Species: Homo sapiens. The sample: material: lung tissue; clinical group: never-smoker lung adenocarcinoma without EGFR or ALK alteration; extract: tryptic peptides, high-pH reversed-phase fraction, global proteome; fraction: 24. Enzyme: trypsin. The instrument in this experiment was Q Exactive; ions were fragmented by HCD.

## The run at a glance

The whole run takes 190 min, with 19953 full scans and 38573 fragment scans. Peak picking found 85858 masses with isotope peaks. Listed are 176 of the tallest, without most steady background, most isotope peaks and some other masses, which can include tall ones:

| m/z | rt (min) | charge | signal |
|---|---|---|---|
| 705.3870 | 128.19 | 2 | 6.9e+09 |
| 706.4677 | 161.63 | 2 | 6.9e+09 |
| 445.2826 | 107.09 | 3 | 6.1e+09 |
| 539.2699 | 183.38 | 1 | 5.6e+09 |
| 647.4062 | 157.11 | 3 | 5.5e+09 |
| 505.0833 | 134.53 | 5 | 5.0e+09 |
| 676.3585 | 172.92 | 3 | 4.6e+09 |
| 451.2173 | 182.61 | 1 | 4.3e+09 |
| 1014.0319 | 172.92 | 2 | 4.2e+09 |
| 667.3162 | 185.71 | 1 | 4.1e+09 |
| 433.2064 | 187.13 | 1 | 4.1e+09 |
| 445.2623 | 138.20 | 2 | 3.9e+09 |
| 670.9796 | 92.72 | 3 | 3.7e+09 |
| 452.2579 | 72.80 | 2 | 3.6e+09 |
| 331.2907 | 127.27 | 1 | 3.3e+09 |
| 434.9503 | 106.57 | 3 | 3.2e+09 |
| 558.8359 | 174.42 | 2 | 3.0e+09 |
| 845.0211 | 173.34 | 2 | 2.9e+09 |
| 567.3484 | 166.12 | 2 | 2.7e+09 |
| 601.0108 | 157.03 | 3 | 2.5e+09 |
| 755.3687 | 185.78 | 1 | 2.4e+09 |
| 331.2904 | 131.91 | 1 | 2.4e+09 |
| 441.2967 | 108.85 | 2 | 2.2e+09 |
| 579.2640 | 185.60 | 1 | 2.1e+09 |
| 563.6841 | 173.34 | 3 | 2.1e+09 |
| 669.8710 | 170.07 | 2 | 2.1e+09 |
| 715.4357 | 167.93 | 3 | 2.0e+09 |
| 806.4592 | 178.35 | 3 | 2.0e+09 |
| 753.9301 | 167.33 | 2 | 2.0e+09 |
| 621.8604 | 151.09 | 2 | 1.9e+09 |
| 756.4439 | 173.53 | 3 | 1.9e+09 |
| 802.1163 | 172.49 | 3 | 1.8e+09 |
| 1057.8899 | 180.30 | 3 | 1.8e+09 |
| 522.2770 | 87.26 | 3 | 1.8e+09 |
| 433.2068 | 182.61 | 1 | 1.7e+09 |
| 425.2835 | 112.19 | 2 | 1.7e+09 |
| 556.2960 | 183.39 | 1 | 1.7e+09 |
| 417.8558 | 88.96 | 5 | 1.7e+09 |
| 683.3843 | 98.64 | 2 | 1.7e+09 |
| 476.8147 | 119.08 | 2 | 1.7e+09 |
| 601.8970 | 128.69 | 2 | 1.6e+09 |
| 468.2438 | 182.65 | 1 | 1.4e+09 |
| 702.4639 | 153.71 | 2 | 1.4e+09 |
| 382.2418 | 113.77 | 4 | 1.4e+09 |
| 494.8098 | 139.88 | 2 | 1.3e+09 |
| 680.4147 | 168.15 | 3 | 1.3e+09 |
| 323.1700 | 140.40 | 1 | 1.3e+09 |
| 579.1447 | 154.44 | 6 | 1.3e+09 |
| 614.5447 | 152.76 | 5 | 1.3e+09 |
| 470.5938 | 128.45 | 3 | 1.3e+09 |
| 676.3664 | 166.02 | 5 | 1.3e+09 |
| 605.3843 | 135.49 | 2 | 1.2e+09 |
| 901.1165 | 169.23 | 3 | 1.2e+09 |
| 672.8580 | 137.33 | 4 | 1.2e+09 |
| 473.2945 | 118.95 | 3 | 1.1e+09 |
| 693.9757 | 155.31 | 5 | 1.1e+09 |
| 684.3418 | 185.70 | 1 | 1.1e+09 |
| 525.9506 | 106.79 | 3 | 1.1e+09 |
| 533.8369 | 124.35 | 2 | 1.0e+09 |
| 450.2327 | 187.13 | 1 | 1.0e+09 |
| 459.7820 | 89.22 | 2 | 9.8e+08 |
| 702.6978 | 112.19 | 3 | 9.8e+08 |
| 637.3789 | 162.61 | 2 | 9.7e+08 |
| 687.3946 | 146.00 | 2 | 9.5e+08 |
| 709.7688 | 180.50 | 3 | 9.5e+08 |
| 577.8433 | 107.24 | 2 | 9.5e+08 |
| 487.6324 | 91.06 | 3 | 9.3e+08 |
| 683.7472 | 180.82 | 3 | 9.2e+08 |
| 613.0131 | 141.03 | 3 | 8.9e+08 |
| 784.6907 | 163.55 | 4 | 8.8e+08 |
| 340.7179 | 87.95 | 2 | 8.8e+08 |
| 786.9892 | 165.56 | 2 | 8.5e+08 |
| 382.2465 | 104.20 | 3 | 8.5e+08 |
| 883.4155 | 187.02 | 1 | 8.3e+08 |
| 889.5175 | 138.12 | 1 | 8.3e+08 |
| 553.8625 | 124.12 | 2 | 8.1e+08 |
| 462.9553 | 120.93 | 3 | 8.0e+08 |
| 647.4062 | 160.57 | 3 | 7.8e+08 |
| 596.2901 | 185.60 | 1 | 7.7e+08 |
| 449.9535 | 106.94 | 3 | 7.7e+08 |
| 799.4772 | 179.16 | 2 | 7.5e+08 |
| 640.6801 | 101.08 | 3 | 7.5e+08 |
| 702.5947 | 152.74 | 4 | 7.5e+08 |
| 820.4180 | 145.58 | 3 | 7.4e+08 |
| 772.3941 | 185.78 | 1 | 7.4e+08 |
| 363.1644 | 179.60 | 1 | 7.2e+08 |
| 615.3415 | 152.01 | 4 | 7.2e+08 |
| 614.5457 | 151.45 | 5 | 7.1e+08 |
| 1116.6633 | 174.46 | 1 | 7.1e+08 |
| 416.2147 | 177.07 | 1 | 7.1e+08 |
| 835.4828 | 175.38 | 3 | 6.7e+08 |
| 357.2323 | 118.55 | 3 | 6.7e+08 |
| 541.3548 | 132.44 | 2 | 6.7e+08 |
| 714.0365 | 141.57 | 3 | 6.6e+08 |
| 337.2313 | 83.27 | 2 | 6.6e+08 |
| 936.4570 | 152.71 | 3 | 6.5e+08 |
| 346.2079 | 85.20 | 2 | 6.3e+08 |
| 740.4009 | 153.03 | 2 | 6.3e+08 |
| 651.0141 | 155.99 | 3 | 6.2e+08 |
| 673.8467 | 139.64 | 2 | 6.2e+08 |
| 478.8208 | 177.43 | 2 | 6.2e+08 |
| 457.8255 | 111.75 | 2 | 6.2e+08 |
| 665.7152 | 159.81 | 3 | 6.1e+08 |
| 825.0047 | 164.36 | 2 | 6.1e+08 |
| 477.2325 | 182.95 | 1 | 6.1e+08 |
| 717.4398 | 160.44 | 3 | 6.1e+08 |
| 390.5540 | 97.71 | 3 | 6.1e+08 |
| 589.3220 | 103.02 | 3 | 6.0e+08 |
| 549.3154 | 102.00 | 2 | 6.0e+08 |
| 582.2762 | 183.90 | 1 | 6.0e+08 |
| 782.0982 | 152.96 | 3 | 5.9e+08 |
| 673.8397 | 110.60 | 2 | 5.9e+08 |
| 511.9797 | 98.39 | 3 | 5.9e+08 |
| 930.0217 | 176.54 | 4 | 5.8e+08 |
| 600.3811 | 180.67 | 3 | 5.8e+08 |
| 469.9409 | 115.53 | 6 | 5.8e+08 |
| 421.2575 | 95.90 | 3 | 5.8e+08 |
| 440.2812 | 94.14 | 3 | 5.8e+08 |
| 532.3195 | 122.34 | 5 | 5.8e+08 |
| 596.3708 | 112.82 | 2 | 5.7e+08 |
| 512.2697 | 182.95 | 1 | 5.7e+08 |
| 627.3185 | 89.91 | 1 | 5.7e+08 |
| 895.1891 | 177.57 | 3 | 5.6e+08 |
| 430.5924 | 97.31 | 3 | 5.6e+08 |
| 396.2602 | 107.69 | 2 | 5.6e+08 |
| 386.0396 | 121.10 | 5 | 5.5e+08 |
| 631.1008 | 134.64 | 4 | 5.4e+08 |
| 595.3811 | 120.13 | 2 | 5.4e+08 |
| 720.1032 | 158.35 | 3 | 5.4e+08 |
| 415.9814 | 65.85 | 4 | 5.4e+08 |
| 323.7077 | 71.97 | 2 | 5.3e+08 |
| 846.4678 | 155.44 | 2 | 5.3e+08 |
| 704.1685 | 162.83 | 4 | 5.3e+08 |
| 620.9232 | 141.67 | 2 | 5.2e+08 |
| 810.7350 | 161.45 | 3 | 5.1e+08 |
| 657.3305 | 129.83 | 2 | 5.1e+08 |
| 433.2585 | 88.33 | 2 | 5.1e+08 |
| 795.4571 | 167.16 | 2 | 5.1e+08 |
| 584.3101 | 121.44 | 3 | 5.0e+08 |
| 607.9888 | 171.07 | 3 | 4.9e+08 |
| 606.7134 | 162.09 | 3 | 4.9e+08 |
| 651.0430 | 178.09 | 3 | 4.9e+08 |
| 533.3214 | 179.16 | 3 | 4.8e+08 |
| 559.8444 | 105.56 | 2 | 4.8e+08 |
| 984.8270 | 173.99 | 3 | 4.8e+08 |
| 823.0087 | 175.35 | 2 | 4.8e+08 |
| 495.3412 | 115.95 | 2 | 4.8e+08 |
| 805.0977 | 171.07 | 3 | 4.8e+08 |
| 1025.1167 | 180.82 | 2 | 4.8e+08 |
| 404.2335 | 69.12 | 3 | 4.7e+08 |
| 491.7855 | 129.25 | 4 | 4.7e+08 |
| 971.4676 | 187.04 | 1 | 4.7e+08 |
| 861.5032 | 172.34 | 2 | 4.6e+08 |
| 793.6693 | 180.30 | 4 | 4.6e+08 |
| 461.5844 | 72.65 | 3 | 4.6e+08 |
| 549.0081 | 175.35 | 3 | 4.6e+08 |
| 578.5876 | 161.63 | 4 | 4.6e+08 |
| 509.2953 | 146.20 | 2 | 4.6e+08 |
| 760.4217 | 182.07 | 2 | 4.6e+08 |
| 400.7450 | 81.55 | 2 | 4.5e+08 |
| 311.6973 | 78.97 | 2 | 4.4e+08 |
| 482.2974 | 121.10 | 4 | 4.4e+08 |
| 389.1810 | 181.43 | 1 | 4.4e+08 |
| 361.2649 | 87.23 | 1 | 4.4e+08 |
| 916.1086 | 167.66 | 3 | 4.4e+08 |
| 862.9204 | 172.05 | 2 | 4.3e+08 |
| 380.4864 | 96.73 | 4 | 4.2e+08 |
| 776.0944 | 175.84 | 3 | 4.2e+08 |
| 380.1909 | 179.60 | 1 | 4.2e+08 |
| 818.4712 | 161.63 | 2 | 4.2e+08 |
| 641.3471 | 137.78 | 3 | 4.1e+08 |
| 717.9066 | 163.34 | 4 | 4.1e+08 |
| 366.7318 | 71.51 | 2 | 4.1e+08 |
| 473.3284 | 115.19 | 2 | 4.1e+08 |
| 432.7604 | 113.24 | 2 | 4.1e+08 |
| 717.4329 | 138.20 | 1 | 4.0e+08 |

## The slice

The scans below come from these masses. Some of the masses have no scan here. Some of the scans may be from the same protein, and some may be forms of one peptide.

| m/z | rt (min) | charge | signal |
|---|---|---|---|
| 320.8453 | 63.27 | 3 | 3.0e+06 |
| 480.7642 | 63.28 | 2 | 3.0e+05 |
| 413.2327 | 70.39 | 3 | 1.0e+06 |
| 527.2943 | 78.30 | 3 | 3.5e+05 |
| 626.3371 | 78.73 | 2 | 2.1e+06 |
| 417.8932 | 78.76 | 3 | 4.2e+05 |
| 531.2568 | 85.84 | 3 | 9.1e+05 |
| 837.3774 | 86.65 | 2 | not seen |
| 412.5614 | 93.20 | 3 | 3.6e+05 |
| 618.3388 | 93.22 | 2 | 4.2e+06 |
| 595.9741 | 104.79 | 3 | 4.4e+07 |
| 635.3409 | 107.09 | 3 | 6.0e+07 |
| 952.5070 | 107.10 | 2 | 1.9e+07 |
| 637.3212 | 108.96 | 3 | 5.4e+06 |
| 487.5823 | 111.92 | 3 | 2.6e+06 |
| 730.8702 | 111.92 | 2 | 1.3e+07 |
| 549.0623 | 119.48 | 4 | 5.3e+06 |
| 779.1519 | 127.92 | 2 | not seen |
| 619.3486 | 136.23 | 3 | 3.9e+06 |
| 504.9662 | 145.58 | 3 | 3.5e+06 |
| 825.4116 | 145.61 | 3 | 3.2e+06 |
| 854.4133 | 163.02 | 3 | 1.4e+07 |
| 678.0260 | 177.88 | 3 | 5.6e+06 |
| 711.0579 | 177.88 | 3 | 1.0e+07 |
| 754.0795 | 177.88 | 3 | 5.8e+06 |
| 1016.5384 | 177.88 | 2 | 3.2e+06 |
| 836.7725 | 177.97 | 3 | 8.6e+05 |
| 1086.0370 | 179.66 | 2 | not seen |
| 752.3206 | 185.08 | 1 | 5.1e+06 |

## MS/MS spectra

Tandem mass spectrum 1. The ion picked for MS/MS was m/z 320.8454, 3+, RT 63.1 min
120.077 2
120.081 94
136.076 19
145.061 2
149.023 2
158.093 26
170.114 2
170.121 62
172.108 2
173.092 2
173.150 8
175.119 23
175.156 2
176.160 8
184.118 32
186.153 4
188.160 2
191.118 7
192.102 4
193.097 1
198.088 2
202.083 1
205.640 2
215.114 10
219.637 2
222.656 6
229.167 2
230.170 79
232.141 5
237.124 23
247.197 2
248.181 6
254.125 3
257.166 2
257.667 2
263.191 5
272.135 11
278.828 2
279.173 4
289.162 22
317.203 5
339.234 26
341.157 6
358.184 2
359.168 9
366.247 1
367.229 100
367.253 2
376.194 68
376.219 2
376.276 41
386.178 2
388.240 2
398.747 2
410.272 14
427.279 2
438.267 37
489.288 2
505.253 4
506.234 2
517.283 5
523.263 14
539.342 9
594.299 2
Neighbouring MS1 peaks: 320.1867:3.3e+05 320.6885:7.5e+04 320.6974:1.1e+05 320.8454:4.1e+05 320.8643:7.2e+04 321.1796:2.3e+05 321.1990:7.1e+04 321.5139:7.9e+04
Likeliest peptide: (tmt)-HAFSGGR (near certain, 99%)
Protein: Tryptophan--tRNA ligase, cytoplasmic (WARS1, P23381)
Interpreted peaks:
120.081  immonium F
145.061  SG internal
158.093  y1-17
175.119  y1
184.118  b1(2+)
202.083  SGG internal
215.114  y2-17
219.637  b2(2+)
230.170  tag ion
232.141  y2
272.135  y3-17
289.162  y3
339.234  a1
358.184  y4-18
359.168  y4-17
367.229  b1
376.194  y4
410.272  a2
438.267  b2
505.253  y5-18
506.234  y5-17
523.263  y5
594.299  y6

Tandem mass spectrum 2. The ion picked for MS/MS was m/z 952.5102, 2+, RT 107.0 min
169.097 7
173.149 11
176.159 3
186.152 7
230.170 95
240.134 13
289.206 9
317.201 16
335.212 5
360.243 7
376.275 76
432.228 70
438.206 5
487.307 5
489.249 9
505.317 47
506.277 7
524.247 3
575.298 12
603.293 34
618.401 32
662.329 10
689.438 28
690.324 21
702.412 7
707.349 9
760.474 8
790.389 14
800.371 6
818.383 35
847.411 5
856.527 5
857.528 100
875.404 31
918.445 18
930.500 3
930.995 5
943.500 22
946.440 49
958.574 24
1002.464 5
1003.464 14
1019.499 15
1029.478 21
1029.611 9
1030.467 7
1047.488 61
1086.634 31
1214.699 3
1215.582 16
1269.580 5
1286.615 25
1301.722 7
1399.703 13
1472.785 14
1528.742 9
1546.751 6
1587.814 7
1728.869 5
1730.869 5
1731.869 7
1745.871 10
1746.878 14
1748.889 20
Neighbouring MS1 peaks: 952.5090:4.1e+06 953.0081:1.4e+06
Likeliest peptide: (tmt)-SDGNSQGATPAAIEK(tmt) (near certain, 99%)
Protein: Collagen alpha-1(VI) chain (COL6A1, P12109)
Interpreted peaks:
169.097  PA internal
230.170  tag ion
240.134  PAA internal
289.206  a1
317.201  b1
376.275  y1
432.228  b2
487.307  y2-18
489.249  b3
505.317  y2
575.298  a4
603.293  b4
618.401  y3
662.329  a5
689.438  y4
690.324  b5
760.474  y5
790.389  a6
800.371  b6-18
818.383  b6
847.411  a7
857.528  y6
875.404  b7
918.445  a8
943.500  p-18(2+)
946.440  b8
958.574  y7
1019.499  a9
1029.478  b9-18
1029.611  y8
1030.467  b9-17
1047.488  b9
1086.634  y9
1214.699  y10
1215.582  b11
1269.580  b12-17
1286.615  b12
1301.722  y11
1399.703  b13
1472.785  y13
1528.742  b14
1587.814  y14

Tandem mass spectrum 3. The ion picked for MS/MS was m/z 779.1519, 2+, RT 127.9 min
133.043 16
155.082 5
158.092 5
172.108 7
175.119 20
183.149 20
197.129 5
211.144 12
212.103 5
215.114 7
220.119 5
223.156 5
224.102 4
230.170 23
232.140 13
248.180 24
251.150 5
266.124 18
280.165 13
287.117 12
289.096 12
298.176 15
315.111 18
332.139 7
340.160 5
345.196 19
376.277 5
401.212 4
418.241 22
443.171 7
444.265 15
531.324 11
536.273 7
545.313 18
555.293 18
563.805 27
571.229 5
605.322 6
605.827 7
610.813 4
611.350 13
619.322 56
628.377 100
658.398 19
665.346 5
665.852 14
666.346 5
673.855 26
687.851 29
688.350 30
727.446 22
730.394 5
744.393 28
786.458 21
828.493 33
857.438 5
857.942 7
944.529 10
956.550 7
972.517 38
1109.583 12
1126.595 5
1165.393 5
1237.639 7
Likeliest peptide: no reliable match

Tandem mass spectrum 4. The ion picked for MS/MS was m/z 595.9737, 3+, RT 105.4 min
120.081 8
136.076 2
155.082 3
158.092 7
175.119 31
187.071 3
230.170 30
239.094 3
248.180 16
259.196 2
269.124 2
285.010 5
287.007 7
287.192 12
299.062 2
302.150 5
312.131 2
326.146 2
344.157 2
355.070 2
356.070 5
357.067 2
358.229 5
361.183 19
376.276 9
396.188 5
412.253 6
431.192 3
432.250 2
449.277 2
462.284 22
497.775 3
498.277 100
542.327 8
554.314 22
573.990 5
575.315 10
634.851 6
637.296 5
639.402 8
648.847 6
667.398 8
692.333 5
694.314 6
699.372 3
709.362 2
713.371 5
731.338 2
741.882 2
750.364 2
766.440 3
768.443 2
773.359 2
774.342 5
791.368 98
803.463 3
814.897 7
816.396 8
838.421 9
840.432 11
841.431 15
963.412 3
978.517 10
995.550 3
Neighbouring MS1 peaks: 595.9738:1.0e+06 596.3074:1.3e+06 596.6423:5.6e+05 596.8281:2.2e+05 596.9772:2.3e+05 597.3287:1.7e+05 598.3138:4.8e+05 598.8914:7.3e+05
Likeliest peptide: (tmt)-GPP(ox)GLRGDPGFEGER (likely, 70%)
Protein: Collagen alpha-1(VI) chain (COL6A1, P12109), if the peptide is right
Interpreted peaks:
120.081  immonium F
155.082  PG internal
158.092  y1-17
175.119  y1
187.071  EG internal
230.170  tag ion
259.196  a1
287.192  b1
302.150  PGF internal
344.157  y3-17
361.183  y3
396.188  y7(2+)
412.253  b6(2+)
431.192  PGFE internal
432.250  b7-17(2+)
498.277  b8(2+)
554.314  b4
575.315  b10(2+)
637.296  y5
639.402  a5
648.847  b11(2+)
667.398  b5
694.314  y6
713.371  b12(2+)
741.882  b13(2+)
750.364  y14(2+)
773.359  y7-18
774.342  y7-17
791.368  y7
963.412  y9
978.517  b8-17
995.550  b8

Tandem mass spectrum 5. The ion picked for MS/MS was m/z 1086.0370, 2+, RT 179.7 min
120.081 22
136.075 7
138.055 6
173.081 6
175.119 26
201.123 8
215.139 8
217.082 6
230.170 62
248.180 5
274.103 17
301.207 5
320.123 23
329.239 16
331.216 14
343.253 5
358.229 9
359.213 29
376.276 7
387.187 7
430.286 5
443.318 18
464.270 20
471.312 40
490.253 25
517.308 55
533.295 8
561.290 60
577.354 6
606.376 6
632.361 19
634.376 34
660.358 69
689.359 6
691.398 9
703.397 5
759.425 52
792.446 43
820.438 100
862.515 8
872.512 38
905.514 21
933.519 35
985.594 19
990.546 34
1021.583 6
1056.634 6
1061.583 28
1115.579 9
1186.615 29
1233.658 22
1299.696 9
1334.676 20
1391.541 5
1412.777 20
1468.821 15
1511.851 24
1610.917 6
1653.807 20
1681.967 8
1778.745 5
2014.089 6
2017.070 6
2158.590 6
Likeliest peptide: (tmt)-AGLYGEIGATGDFGDIGDTI (near certain, 99%)
Protein: Collagen alpha-2(IV) chain (COL4A2, P08572)
Interpreted peaks:
120.081  immonium F
136.075  immonium Y
215.139  y2-18
230.170  tag ion
274.103  TGD internal
301.207  b1
320.123  GDF internal
358.229  b2
387.187  y4-18
443.318  a3
471.312  b3
606.376  a4
634.376  b4
691.398  b5
792.446  a6
820.438  b6
933.519  b7
990.546  b8
1061.583  b9
1334.676  b12
1653.807  b15

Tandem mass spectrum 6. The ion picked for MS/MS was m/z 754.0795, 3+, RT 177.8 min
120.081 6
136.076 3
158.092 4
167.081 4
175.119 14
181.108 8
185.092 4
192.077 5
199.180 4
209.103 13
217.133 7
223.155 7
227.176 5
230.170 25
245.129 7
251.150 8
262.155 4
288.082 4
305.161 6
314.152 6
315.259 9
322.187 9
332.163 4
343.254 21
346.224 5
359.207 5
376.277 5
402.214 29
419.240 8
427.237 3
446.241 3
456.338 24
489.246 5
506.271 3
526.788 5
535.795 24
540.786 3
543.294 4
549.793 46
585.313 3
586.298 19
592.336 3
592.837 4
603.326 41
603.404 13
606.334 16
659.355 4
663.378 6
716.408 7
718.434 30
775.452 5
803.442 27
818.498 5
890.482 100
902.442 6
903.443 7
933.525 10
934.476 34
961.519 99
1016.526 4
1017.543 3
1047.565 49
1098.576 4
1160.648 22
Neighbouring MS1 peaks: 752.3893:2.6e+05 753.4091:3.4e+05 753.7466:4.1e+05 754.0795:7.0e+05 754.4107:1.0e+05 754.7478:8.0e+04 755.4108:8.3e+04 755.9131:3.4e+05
Likeliest peptide: (tmt)-LLFDGDAHLLMSIPSPFR as its M+2 isotope (near certain, 99%)
Protein: IgGFc-binding protein (FCGBP, Q9Y6R7)
Interpreted peaks:
120.081  immonium F
158.092  y1-17
167.081  PS-18 internal
175.119  y1
181.108  AH-28 internal
185.092  PS internal
199.180  LL-28 internal
209.103  AH internal
223.155  HL-28 internal
227.176  LL internal
230.170  tag ion
245.129  y4-17(2+)
251.150  HL internal
288.082  DGD internal
305.161  y2-17
314.152  LMS-18 internal
315.259  a1
322.187  y2
332.163  LMS internal
343.254  b1
402.214  y3-17
419.240  y3
456.338  b2
489.246  y4-17
506.271  y4
540.786  b8-18(2+)
549.793  b8(2+)
585.313  y5-18
586.298  y5-17
603.326  y5
603.404  b3
606.334  b9(2+)
716.408  y6
718.434  b4
775.452  b5
803.442  y7
890.482  b6
933.525  a7
934.476  y8
961.519  b7
1047.565  y9
1098.576  b8
1160.648  y10

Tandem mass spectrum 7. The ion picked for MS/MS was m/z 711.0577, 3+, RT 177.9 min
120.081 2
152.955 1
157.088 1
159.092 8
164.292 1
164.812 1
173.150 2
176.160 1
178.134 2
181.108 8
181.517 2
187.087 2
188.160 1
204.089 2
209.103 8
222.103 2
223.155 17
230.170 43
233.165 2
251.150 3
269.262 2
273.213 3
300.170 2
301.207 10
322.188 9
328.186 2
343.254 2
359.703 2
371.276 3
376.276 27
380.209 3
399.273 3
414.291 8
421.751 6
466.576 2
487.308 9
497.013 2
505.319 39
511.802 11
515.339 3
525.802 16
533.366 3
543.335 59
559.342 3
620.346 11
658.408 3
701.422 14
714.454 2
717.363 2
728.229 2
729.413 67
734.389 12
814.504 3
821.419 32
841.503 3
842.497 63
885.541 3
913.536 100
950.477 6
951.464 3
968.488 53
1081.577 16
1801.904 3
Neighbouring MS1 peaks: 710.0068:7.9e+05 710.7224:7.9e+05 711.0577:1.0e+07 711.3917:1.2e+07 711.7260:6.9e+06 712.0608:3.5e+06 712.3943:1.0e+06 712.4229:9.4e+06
Likeliest peptide: (tmt)-ALEWLAHIFSNDEK(tmt) (near certain, 99%)
Protein: Immunoglobulin heavy variable 2-26 (IGHV2-26, A0A0B4J1V2)
Interpreted peaks:
120.081  immonium F
159.092  immonium W
181.108  AH-28 internal
209.103  AH internal
223.155  HI-28 internal
230.170  tag ion
251.150  HI internal
273.213  a1
300.170  WL internal
301.207  b1
322.188  LAH internal
376.276  y1
414.291  b2
487.308  y2-18
505.319  y2
515.339  a3
525.802  b7(2+)
543.335  b3
620.346  y3
701.422  a4
717.363  y4-17
729.413  b4
734.389  y4
814.504  a5
821.419  y5
842.497  b5
885.541  a6
913.536  b6
950.477  y6-18
951.464  y6-17
968.488  y6
1081.577  y7

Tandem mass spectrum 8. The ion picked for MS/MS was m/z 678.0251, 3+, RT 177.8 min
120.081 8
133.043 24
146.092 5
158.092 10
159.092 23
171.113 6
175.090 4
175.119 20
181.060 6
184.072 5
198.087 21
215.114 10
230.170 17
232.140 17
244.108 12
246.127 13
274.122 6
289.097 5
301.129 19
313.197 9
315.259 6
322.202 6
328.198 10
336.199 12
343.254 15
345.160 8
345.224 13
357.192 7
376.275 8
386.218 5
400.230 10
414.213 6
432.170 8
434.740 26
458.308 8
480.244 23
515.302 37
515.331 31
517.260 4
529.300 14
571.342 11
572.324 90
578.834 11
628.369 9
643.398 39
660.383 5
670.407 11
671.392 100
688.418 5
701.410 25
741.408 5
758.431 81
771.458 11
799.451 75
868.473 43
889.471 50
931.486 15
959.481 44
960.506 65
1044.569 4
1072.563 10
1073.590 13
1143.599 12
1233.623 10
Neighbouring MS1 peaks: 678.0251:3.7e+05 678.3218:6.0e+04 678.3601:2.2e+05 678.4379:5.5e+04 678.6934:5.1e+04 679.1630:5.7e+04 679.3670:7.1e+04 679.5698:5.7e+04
Likeliest peptide: (tmt)-LGN(deam)GVQC(cam)LAMGWGLLGR (near certain, 98%)
Protein: Neutrophil elastase (ELANE, P08246)
Interpreted peaks:
133.043  immonium C(cam)
158.092  y1-17
159.092  immonium W
171.113  GL internal
175.119  y1
215.114  y2-17
230.170  tag ion
232.140  y2
244.108  GW internal
246.127  C(cam)L-28 internal
274.122  C(cam)L internal
289.097  QC(cam) internal
301.129  GWG internal
315.259  a1
328.198  y3-17
343.254  b1
345.160  C(cam)LA internal
345.224  y3
357.192  WGL internal
414.213  GWGL internal
432.170  MGWG internal
458.308  y4
515.302  b3
515.331  y5
572.324  b4
643.398  a5
671.392  b5
701.410  y6
741.408  y7-17
758.431  y7
771.458  a6
799.451  b6
889.471  y8
931.486  a7
959.481  b7
960.506  y9
1044.569  a8
1072.563  b8
1073.590  y10
1143.599  b9
1233.623  y11

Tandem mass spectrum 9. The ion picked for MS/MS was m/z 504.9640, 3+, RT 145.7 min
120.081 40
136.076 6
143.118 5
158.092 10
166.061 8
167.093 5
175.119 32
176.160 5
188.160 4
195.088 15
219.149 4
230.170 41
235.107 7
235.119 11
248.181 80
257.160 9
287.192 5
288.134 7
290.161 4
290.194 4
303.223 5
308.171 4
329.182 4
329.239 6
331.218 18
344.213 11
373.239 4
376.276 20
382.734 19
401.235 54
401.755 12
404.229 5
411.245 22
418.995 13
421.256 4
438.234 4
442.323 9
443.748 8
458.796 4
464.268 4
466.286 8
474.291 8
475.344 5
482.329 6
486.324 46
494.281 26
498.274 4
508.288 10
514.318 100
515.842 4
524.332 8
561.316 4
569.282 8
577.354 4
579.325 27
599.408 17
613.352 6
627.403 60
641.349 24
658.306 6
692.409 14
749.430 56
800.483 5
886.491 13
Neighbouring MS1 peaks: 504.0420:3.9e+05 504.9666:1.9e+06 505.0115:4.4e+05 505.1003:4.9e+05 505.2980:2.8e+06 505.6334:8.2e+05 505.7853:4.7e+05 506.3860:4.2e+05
Likeliest peptide: (tmt)-NGLIHGIASFVR (near certain, 99%)
Protein: Neutrophil elastase (ELANE, P08246)
Interpreted peaks:
120.081  immonium F
158.092  y1-17
167.093  HG-28 internal
175.119  y1
195.088  HG internal
230.170  tag ion
235.107  SF internal
257.160  y2-17
308.171  IHG internal
329.182  GIAS internal
344.213  b1
373.239  a2
382.734  b5(2+)
401.235  b2
404.229  y3-17
411.245  b6(2+)
421.256  y3
443.748  y8(2+)
486.324  a3
508.288  y4
514.318  b3
561.316  y5-18
579.325  y5
599.408  a4
627.403  b4
692.409  y6
749.430  y7
886.491  y8

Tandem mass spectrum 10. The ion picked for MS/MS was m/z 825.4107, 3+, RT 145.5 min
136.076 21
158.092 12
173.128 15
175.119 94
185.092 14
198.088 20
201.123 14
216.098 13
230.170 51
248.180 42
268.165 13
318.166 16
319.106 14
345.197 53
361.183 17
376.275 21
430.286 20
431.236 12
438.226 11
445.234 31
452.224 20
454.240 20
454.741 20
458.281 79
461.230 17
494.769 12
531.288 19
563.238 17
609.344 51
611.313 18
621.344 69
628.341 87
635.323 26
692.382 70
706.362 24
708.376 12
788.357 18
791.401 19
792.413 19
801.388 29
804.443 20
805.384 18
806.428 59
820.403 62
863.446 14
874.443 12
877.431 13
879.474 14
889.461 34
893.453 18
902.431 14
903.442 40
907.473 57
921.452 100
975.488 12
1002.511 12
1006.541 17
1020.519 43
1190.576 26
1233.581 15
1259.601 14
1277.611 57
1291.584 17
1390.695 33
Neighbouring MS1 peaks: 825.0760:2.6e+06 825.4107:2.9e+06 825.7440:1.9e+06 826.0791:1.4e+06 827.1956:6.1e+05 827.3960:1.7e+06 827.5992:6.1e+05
Likeliest peptide: (tmt)-DLYANN(deam)VLSGGTTM(ox)YPGIADR (near certain, 98%)
Protein: Actin, aortic smooth muscle (ACTA2, P62736) (or a close relative)
Interpreted peaks:
136.076  immonium Y
158.092  y1-17
173.128  LS-28 internal
175.119  y1
198.088  GGT-18 internal
201.123  LS internal
216.098  GGT internal
230.170  tag ion
268.165  PGI internal
345.197  b1
361.183  y3
430.286  a2
458.281  b2
531.288  y5
611.313  y6-17
621.344  b3
628.341  y6
692.382  b4
791.401  y7
806.428  b5
874.443  y8-64
893.453  a6
903.442  b6-18
921.452  b6
975.488  y9-64
1002.511  b7-18
1020.519  b7
1190.576  y12-64
1277.611  y13-64
1390.695  y14-64

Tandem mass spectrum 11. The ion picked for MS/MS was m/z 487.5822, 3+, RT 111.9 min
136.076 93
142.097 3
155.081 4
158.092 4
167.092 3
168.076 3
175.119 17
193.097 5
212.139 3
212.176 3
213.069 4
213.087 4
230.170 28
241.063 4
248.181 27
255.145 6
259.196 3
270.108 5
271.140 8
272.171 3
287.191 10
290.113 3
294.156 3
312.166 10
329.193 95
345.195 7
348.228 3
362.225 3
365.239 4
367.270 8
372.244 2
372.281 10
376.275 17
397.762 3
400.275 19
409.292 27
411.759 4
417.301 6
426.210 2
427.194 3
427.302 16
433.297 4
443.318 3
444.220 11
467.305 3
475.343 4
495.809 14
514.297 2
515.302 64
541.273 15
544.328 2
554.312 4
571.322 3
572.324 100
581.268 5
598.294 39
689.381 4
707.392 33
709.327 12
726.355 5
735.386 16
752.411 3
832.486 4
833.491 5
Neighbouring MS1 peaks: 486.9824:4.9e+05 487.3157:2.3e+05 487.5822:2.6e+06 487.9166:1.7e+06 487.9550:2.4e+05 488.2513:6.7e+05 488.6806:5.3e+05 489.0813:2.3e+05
Likeliest peptide: (tmt)-GLDGYQGPDGPR (near certain, 99%)
Protein: Collagen alpha-2(IV) chain (COL4A2, P08572)
Interpreted peaks:
136.076  immonium Y
155.081  GP internal
158.092  y1-17
175.119  y1
213.087  PD internal
230.170  tag ion
255.145  y2-17
259.196  a1
270.108  GPD internal
271.140  y5(2+)
272.171  y2
287.191  b1
312.166  y3-17
329.193  y3
372.281  a2
400.275  b2
426.210  y4-18
427.194  y4-17
444.220  y4
515.302  b3
541.273  y5
544.328  a4
554.312  b4-18
572.324  b4
581.268  y6-17
598.294  y6
707.392  a5
709.327  y7-17
726.355  y7
735.386  b5

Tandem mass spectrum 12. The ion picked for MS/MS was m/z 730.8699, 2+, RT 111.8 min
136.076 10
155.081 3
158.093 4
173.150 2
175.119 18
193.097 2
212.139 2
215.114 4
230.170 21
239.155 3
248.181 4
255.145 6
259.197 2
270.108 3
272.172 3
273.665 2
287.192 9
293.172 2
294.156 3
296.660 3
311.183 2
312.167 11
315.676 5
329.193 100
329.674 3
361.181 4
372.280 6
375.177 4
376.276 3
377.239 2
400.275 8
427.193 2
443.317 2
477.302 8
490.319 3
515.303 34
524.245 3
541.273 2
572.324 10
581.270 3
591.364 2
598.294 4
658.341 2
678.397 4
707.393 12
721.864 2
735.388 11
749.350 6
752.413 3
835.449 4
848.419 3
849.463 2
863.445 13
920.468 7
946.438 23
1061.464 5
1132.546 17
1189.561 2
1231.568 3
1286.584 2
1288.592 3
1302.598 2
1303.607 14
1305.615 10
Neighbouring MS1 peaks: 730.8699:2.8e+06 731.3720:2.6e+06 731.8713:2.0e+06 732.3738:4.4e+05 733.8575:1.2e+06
The same neutral mass as scan 11, at another charge and at about the same time. Shared peaks include scan 11's b3, b4, b5, y1, y2, y3, y5 and y6.
Likeliest peptide: (tmt)-GLDGYQGPDGPR (near certain, 99%)
Protein: Collagen alpha-2(IV) chain (COL4A2, P08572)
Interpreted peaks:
136.076  immonium Y
155.081  GP internal
158.093  y1-17
175.119  y1
230.170  tag ion
255.145  y2-17
259.197  a1
270.108  GPD internal
272.172  y2
287.192  b1
311.183  y3-18
312.167  y3-17
329.193  y3
372.280  a2
400.275  b2
427.193  y4-17
515.303  b3
524.245  y5-17
541.273  y5
572.324  b4
581.270  y6-17
598.294  y6
707.393  a5
721.864  p-18(2+)
735.388  b5
835.449  a6
863.445  b6
920.468  b7
946.438  y9
1061.464  y10
1132.546  b9
1189.561  b10

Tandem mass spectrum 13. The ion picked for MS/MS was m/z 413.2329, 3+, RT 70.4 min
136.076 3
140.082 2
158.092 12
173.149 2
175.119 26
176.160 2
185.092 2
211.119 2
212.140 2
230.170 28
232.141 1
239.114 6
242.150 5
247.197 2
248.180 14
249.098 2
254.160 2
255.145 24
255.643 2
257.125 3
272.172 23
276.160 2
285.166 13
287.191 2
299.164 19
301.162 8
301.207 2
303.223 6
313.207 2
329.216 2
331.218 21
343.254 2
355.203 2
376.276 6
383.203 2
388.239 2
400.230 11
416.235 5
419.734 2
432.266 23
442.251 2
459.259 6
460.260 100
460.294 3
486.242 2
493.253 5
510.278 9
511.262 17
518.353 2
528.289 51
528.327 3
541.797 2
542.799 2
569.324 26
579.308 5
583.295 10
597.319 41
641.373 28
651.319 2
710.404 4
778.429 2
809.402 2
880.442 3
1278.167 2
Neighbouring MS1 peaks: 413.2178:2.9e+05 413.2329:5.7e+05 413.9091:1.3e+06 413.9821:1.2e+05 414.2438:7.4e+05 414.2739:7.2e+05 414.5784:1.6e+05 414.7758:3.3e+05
Likeliest peptide: (tmt)-TQ(deam)HIQQPR (near certain, 99%)
Protein: Death-associated protein 1 (DAP, P51397)
Interpreted peaks:
158.092  y1-17
175.119  y1
230.170  tag ion
242.150  IQ internal
254.160  y2-18
255.145  y2-17
257.125  QQ internal
272.172  y2
299.164  b3(2+)
303.223  a1
331.218  b1
383.203  y3-17
400.230  y3
419.734  b5(2+)
432.266  a2
442.251  b2-18
460.260  b2
510.278  y4-18
511.262  y4-17
528.289  y4
569.324  a3
579.308  b3-18
597.319  b3
641.373  y5
710.404  b4
778.429  y6

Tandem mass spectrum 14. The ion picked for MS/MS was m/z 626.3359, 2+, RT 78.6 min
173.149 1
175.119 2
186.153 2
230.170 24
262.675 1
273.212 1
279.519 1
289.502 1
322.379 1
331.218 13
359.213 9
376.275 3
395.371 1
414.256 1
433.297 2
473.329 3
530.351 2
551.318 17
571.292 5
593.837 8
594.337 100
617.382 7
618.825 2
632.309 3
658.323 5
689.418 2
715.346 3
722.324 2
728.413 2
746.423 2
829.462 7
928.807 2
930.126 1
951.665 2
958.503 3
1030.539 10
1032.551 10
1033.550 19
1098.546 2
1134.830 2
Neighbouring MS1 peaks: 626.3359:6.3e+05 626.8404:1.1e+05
Likeliest peptide: (tmt)-EM(ox)ESGPK(tmt) (very likely, 90%)
Protein: Hematopoietic lineage cell-specific protein (HCLS1, P14317)
Interpreted peaks:
230.170  tag ion
331.218  a1
359.213  b1
376.275  y1
473.329  y2
530.351  y3
571.292  b3-64
594.337  p-64(2+)
617.382  y4
658.323  b4-64
715.346  b5-64
722.324  b4
728.413  y5-18
746.423  y5
829.462  y6-64

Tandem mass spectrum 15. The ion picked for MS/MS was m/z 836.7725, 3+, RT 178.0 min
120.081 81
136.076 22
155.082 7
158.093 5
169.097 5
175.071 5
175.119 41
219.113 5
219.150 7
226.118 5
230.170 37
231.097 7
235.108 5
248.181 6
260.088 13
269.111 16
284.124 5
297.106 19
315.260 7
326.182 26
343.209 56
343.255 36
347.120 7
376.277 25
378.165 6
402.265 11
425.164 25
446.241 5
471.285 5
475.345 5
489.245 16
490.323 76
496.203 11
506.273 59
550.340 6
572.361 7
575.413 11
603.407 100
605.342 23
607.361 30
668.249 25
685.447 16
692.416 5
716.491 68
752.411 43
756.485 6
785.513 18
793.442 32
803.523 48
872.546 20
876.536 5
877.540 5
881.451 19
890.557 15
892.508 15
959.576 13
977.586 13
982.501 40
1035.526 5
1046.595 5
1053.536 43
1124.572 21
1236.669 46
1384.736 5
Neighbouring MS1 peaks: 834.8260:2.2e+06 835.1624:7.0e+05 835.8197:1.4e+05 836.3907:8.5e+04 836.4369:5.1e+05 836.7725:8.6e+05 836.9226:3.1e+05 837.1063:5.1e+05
Likeliest peptide: (tmt)-LFILSSSSGDFAATEFVYPAR as its M+1 isotope (near certain, 99%)
Protein: Supervillin (SVIL, O95425)
Interpreted peaks:
120.081  immonium F
136.076  immonium Y
158.093  y1-17
169.097  PA internal
175.071  SS internal
175.119  y1
219.113  FA internal
230.170  tag ion
231.097  TE internal
260.088  SGD internal
315.260  a1
326.182  y3-17
343.209  y3
343.255  b1
347.120  SSGD internal
378.165  TEF internal
489.245  y4-17
490.323  b2
506.273  y4
575.413  a3
603.407  b3
605.342  y5
716.491  b4
752.411  y6
785.513  b5-18
803.523  b5
872.546  b6-18
881.451  y7
890.557  b6
959.576  b7-18
977.586  b7
982.501  y8
1035.526  y9-18
1053.536  y9
1124.572  y10
1236.669  b10

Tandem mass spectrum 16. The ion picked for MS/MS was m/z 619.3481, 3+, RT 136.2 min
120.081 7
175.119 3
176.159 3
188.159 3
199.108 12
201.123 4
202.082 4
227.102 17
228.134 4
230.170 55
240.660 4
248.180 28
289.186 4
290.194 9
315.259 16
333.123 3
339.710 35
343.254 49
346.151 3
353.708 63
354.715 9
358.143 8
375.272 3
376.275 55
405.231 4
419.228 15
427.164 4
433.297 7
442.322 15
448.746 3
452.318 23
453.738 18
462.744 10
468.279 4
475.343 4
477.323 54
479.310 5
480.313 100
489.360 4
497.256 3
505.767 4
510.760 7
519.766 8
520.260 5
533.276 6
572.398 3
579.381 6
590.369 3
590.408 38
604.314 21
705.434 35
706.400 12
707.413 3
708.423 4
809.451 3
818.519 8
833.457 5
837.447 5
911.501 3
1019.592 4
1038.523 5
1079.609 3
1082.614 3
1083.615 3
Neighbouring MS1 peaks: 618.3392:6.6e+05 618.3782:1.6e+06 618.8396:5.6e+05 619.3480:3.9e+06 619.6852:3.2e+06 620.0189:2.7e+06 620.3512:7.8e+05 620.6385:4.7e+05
Likeliest peptide: (tmt)-LHPEMSNLDLTK(tmt) (near certain, 99%)
Protein: Nucleolar transcription factor 1 (UBTF, P17480)
Interpreted peaks:
199.108  PE-28 internal
202.082  SN internal
227.102  PE internal
228.134  NL internal
230.170  tag ion
240.660  b2(2+)
289.186  b3(2+)
315.259  a1
333.123  MSN internal
343.254  b1
353.708  b4(2+)
358.143  PEM internal
376.275  y1
419.228  b5(2+)
452.318  a2
453.738  b6-18(2+)
462.744  b6(2+)
477.323  y2
480.313  b2
510.760  b7-18(2+)
519.766  b7(2+)
572.398  y3-18
590.408  y3
705.434  y4
809.451  a5
818.519  y5
837.447  b5
1019.592  y7
1038.523  b7

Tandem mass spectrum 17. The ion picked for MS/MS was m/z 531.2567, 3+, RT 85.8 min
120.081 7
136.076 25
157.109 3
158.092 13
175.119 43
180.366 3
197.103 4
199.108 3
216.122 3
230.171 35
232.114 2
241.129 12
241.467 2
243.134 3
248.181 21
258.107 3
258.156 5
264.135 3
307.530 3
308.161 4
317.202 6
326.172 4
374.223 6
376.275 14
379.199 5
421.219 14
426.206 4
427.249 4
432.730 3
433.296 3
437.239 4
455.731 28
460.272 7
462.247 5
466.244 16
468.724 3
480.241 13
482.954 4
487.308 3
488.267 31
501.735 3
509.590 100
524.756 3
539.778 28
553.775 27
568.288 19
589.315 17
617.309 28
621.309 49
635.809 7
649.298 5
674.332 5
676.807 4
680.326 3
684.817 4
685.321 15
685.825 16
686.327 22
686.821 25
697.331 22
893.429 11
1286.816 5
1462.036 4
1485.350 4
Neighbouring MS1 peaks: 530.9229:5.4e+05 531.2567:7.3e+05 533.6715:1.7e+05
Likeliest peptide: (tmt)-SGNEGREFYM(ox)R as its M+1 isotope (near certain, 99%)
Protein: Fibulin-5 (FBLN5, Q9UBX5)
Interpreted peaks:
120.081  immonium F
136.076  immonium Y
157.109  y1-18
158.092  y1-17
175.119  y1
230.171  tag ion
258.156  y2-64
317.202  b1
374.223  b2
421.219  y3-64
460.272  a3
480.241  b7(2+)
488.267  b3
509.590  p-64(3+)
553.775  b8(2+)
568.288  y4-64
589.315  a4
617.309  b4
674.332  b5
697.331  y5-64

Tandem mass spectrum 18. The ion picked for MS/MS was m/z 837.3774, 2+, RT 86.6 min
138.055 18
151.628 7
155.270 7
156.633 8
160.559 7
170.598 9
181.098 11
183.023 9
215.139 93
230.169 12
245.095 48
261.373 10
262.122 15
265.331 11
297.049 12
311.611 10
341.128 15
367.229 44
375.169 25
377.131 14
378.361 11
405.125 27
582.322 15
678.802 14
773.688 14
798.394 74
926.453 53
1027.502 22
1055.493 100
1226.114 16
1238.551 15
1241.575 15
Likeliest peptide: (tmt)-HSQTDQEPM(ox)C(cam)PV (very likely, 85%); alternatively (tmt)-HSQTDQEP(ox)MC(cam)PV (long shot, 10%)
Localization is not certain.
Protein: Collagen alpha-2(IV) chain (COL4A2, P08572)
Interpreted peaks (best match):
215.139  y2
230.169  tag ion
245.095  PM(ox) internal
367.229  b1
375.169  y3
405.125  PM(ox)C(cam) internal
582.322  b3
798.394  b5
926.453  b6
1027.502  a7
1055.493  b7

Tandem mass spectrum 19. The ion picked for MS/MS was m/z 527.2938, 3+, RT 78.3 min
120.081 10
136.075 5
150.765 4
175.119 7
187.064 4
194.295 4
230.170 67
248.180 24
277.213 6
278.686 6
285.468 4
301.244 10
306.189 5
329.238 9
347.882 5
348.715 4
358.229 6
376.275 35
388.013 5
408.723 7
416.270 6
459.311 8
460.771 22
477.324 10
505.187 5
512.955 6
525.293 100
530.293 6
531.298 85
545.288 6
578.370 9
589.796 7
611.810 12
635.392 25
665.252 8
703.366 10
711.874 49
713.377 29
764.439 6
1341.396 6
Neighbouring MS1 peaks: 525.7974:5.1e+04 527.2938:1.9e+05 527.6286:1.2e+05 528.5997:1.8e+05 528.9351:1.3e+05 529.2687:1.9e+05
Likeliest peptide: (tmt)-VSDEREGTTK(tmt) (near certain, 99%)
Protein: G patch domain-containing protein 4 (GPATCH4, Q5T3I0)
Interpreted peaks:
230.170  tag ion
301.244  a1
329.238  b1
376.275  y1
408.723  b5(2+)
416.270  b2
459.311  y2-18
460.771  y6(2+)
477.324  y2
525.293  y7(2+)
531.298  b3
578.370  y3
635.392  y4
764.439  y5

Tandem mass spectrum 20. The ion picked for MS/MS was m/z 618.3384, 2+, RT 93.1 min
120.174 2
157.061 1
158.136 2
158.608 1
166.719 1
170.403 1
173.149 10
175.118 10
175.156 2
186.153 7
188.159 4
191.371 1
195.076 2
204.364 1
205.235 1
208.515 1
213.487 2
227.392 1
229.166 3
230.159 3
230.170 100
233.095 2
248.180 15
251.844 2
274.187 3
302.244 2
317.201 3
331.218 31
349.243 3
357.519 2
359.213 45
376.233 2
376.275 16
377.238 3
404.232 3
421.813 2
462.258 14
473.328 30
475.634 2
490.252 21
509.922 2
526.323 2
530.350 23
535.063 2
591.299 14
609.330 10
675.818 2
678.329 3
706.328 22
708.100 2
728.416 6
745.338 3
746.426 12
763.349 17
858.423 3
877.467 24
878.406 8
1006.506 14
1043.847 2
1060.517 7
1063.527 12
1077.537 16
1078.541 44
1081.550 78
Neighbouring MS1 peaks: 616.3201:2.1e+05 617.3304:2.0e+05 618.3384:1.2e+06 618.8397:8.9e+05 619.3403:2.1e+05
Compared with scan 14, this peptide measures about 16.00 Da lighter. Recurring here: that scan's b1, y1, y2, y3 and y5. Moved by the same mass: that scan's b4 to 706.328.
Likeliest peptide: (tmt)-EMESGPK(tmt) (very likely, 95%)
Protein: Hematopoietic lineage cell-specific protein (HCLS1, P14317)
Interpreted peaks:
230.170  tag ion
331.218  a1
359.213  b1
376.275  y1
462.258  a2
473.328  y2
490.252  b2
530.350  y3
591.299  a3
609.330  p-18(2+)
678.329  a4
706.328  b4
728.416  y5-18
745.338  b5-18
746.426  y5
763.349  b5
877.467  y6

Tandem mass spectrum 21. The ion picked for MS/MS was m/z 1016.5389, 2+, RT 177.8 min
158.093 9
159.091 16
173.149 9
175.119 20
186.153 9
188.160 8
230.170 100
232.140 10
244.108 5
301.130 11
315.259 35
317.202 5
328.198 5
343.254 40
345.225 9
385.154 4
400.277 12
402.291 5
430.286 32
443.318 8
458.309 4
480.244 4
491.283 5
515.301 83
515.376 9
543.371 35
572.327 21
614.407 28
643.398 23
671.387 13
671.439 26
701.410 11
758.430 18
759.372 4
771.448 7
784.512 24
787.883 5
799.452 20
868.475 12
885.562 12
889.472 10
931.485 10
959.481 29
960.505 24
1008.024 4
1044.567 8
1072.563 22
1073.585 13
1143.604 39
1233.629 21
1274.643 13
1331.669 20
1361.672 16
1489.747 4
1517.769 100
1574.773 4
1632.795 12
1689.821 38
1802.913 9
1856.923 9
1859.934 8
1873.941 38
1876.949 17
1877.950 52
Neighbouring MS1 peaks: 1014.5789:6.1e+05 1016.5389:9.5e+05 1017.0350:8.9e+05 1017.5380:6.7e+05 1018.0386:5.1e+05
Same neutral mass as scan 8, in a different charge state and at about the same time. Recurring here: scan 8's y3, y4, y6, y7, y8, y9, y10 and y11.
Likeliest peptide: (tmt)-LGN(deam)GVQC(cam)LAMGWGLLGR (near certain, 99%)
Protein: Neutrophil elastase (ELANE, P08246)
Interpreted peaks:
158.093  y1-17
159.091  immonium W
175.119  y1
230.170  tag ion
232.140  y2
244.108  GW internal
301.130  GWG internal
315.259  a1
328.198  y3-17
343.254  b1
345.225  y3
400.277  b2
458.309  y4
515.301  b3
572.327  b4
643.398  a5
671.387  b5
701.410  y6
758.430  y7
799.452  b6
889.472  y8
931.485  a7
959.481  b7
960.505  y9
1008.024  p-17(2+)
1044.567  a8
1072.563  b8
1073.585  y10
1143.604  b9
1233.629  y11
1274.643  b10
1331.669  b11
1361.672  y12
1574.773  b13
1632.795  y15
1689.821  y16

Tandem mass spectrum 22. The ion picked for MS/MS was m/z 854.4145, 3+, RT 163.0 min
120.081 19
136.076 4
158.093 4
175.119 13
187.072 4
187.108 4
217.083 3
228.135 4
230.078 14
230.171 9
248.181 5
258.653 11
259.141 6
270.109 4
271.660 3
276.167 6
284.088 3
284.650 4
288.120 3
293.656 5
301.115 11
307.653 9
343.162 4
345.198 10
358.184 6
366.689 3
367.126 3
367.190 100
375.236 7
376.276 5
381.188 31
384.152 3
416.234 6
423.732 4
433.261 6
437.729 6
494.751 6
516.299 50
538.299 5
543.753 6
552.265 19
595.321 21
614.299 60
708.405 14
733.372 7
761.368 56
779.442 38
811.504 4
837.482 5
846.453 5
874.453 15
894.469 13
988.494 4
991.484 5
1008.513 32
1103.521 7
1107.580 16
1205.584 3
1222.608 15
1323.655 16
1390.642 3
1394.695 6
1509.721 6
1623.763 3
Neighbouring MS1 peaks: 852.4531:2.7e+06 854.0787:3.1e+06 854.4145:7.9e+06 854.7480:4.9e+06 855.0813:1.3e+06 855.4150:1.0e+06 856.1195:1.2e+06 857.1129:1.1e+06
Likeliest peptide: (tmt)-DAM(ox)DFINDATDVNDALGYVTR (very likely, 90%)
Protein: Collagen alpha-1(VI) chain (COL6A1, P12109)
Interpreted peaks:
120.081  immonium F
136.076  immonium Y
158.093  y1-17
175.119  y1
230.171  tag ion
259.141  y2-17
270.109  DAT-18 internal
276.167  y2
288.120  DAT internal
301.115  NDA internal
343.162  IND internal
345.198  b1
375.236  y3
416.234  b2
538.299  y4
595.321  y5
614.299  b4-64
708.405  y6
761.368  b5-64
779.442  y7
874.453  b6-64
894.469  y8
988.494  b7-64
991.484  y9-17
1008.513  y9
1103.521  b8-64
1107.580  y10
1205.584  y11-17
1222.608  y11
1323.655  y12
1390.642  b11-64
1394.695  y13
1509.721  y14
1623.763  y15

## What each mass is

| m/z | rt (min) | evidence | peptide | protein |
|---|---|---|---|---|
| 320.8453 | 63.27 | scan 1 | (tmt)-HAFSGGR | WARS1 |
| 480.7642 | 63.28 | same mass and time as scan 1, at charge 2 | (tmt)-HAFSGGR | WARS1 |
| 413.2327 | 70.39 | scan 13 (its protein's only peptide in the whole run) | (tmt)-TQ(deam)HIQQPR | DAP (rests on one peptide) |
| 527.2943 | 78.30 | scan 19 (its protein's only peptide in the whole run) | (tmt)-VSDEREGTTK(tmt) | GPATCH4 (rests on one peptide) |
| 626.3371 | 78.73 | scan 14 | (tmt)-EM(ox)ESGPK(tmt) | HCLS1 |
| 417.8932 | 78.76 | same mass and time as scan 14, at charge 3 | (tmt)-EM(ox)ESGPK(tmt) | HCLS1 |
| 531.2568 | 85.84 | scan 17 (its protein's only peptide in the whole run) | (tmt)-SGNEGREFYM(ox)R as its M+1 isotope | FBLN5 (rests on one peptide) |
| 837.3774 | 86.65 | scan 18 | (tmt)-HSQTDQEPM(ox)C(cam)PV (site uncertain) | COL4A2 |
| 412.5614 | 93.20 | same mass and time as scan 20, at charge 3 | (tmt)-EMESGPK(tmt) | HCLS1 |
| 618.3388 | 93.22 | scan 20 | (tmt)-EMESGPK(tmt) | HCLS1 |
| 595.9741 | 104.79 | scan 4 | (tmt)-GPP(ox)GLRGDPGFEGER (uncertain) | COL6A1, if the peptide is right |
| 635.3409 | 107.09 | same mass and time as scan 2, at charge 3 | (tmt)-SDGNSQGATPAAIEK(tmt) | COL6A1 |
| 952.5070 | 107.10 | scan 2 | (tmt)-SDGNSQGATPAAIEK(tmt) | COL6A1 |
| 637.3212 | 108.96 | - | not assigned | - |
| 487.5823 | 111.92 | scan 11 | (tmt)-GLDGYQGPDGPR | COL4A2 |
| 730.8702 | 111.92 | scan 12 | (tmt)-GLDGYQGPDGPR | COL4A2 |
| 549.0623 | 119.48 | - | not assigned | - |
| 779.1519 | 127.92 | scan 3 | not assigned | - |
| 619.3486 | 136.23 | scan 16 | (tmt)-LHPEMSNLDLTK(tmt) | UBTF |
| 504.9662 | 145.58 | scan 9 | (tmt)-NGLIHGIASFVR | ELANE |
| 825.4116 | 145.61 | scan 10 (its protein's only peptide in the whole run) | (tmt)-DLYANN(deam)VLSGGTTM(ox)YPGIADR | ACTA2 (or a close relative) (rests on one peptide) |
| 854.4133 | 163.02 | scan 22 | (tmt)-DAM(ox)DFINDATDVNDALGYVTR | COL6A1 |
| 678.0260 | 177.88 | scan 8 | (tmt)-LGN(deam)GVQC(cam)LAMGWGLLGR | ELANE |
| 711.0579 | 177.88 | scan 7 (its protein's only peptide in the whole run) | (tmt)-ALEWLAHIFSNDEK(tmt) | IGHV2-26 (rests on one peptide) |
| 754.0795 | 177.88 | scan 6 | (tmt)-LLFDGDAHLLMSIPSPFR as its M+2 isotope | FCGBP |
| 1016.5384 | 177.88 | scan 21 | (tmt)-LGN(deam)GVQC(cam)LAMGWGLLGR | ELANE |
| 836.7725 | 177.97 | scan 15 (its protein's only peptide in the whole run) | (tmt)-LFILSSSSGDFAATEFVYPAR as its M+1 isotope | SVIL (rests on one peptide) |
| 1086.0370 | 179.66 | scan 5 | (tmt)-AGLYGEIGATGDFGDIGDTI | COL4A2 |
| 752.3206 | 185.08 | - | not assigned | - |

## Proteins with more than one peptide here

- Scans 2 and 22: 2 peptides of Collagen alpha-1(VI) chain (COL6A1, P12109). These scans cover residues 905-925 and 943-957 of its 1028 residues. Scan 4 may belong here too.
- Scans 5, 11, 12 and 18: 3 peptides of Collagen alpha-2(IV) chain (COL4A2, P08572). These scans cover residues 323-334, 1078-1097 and 1495-1506 of its 1712 residues.
- Scans 8, 9 and 21: 2 peptides of Neutrophil elastase (ELANE, P08246). These scans cover residues 145-161 and 209-220 of its 267 residues.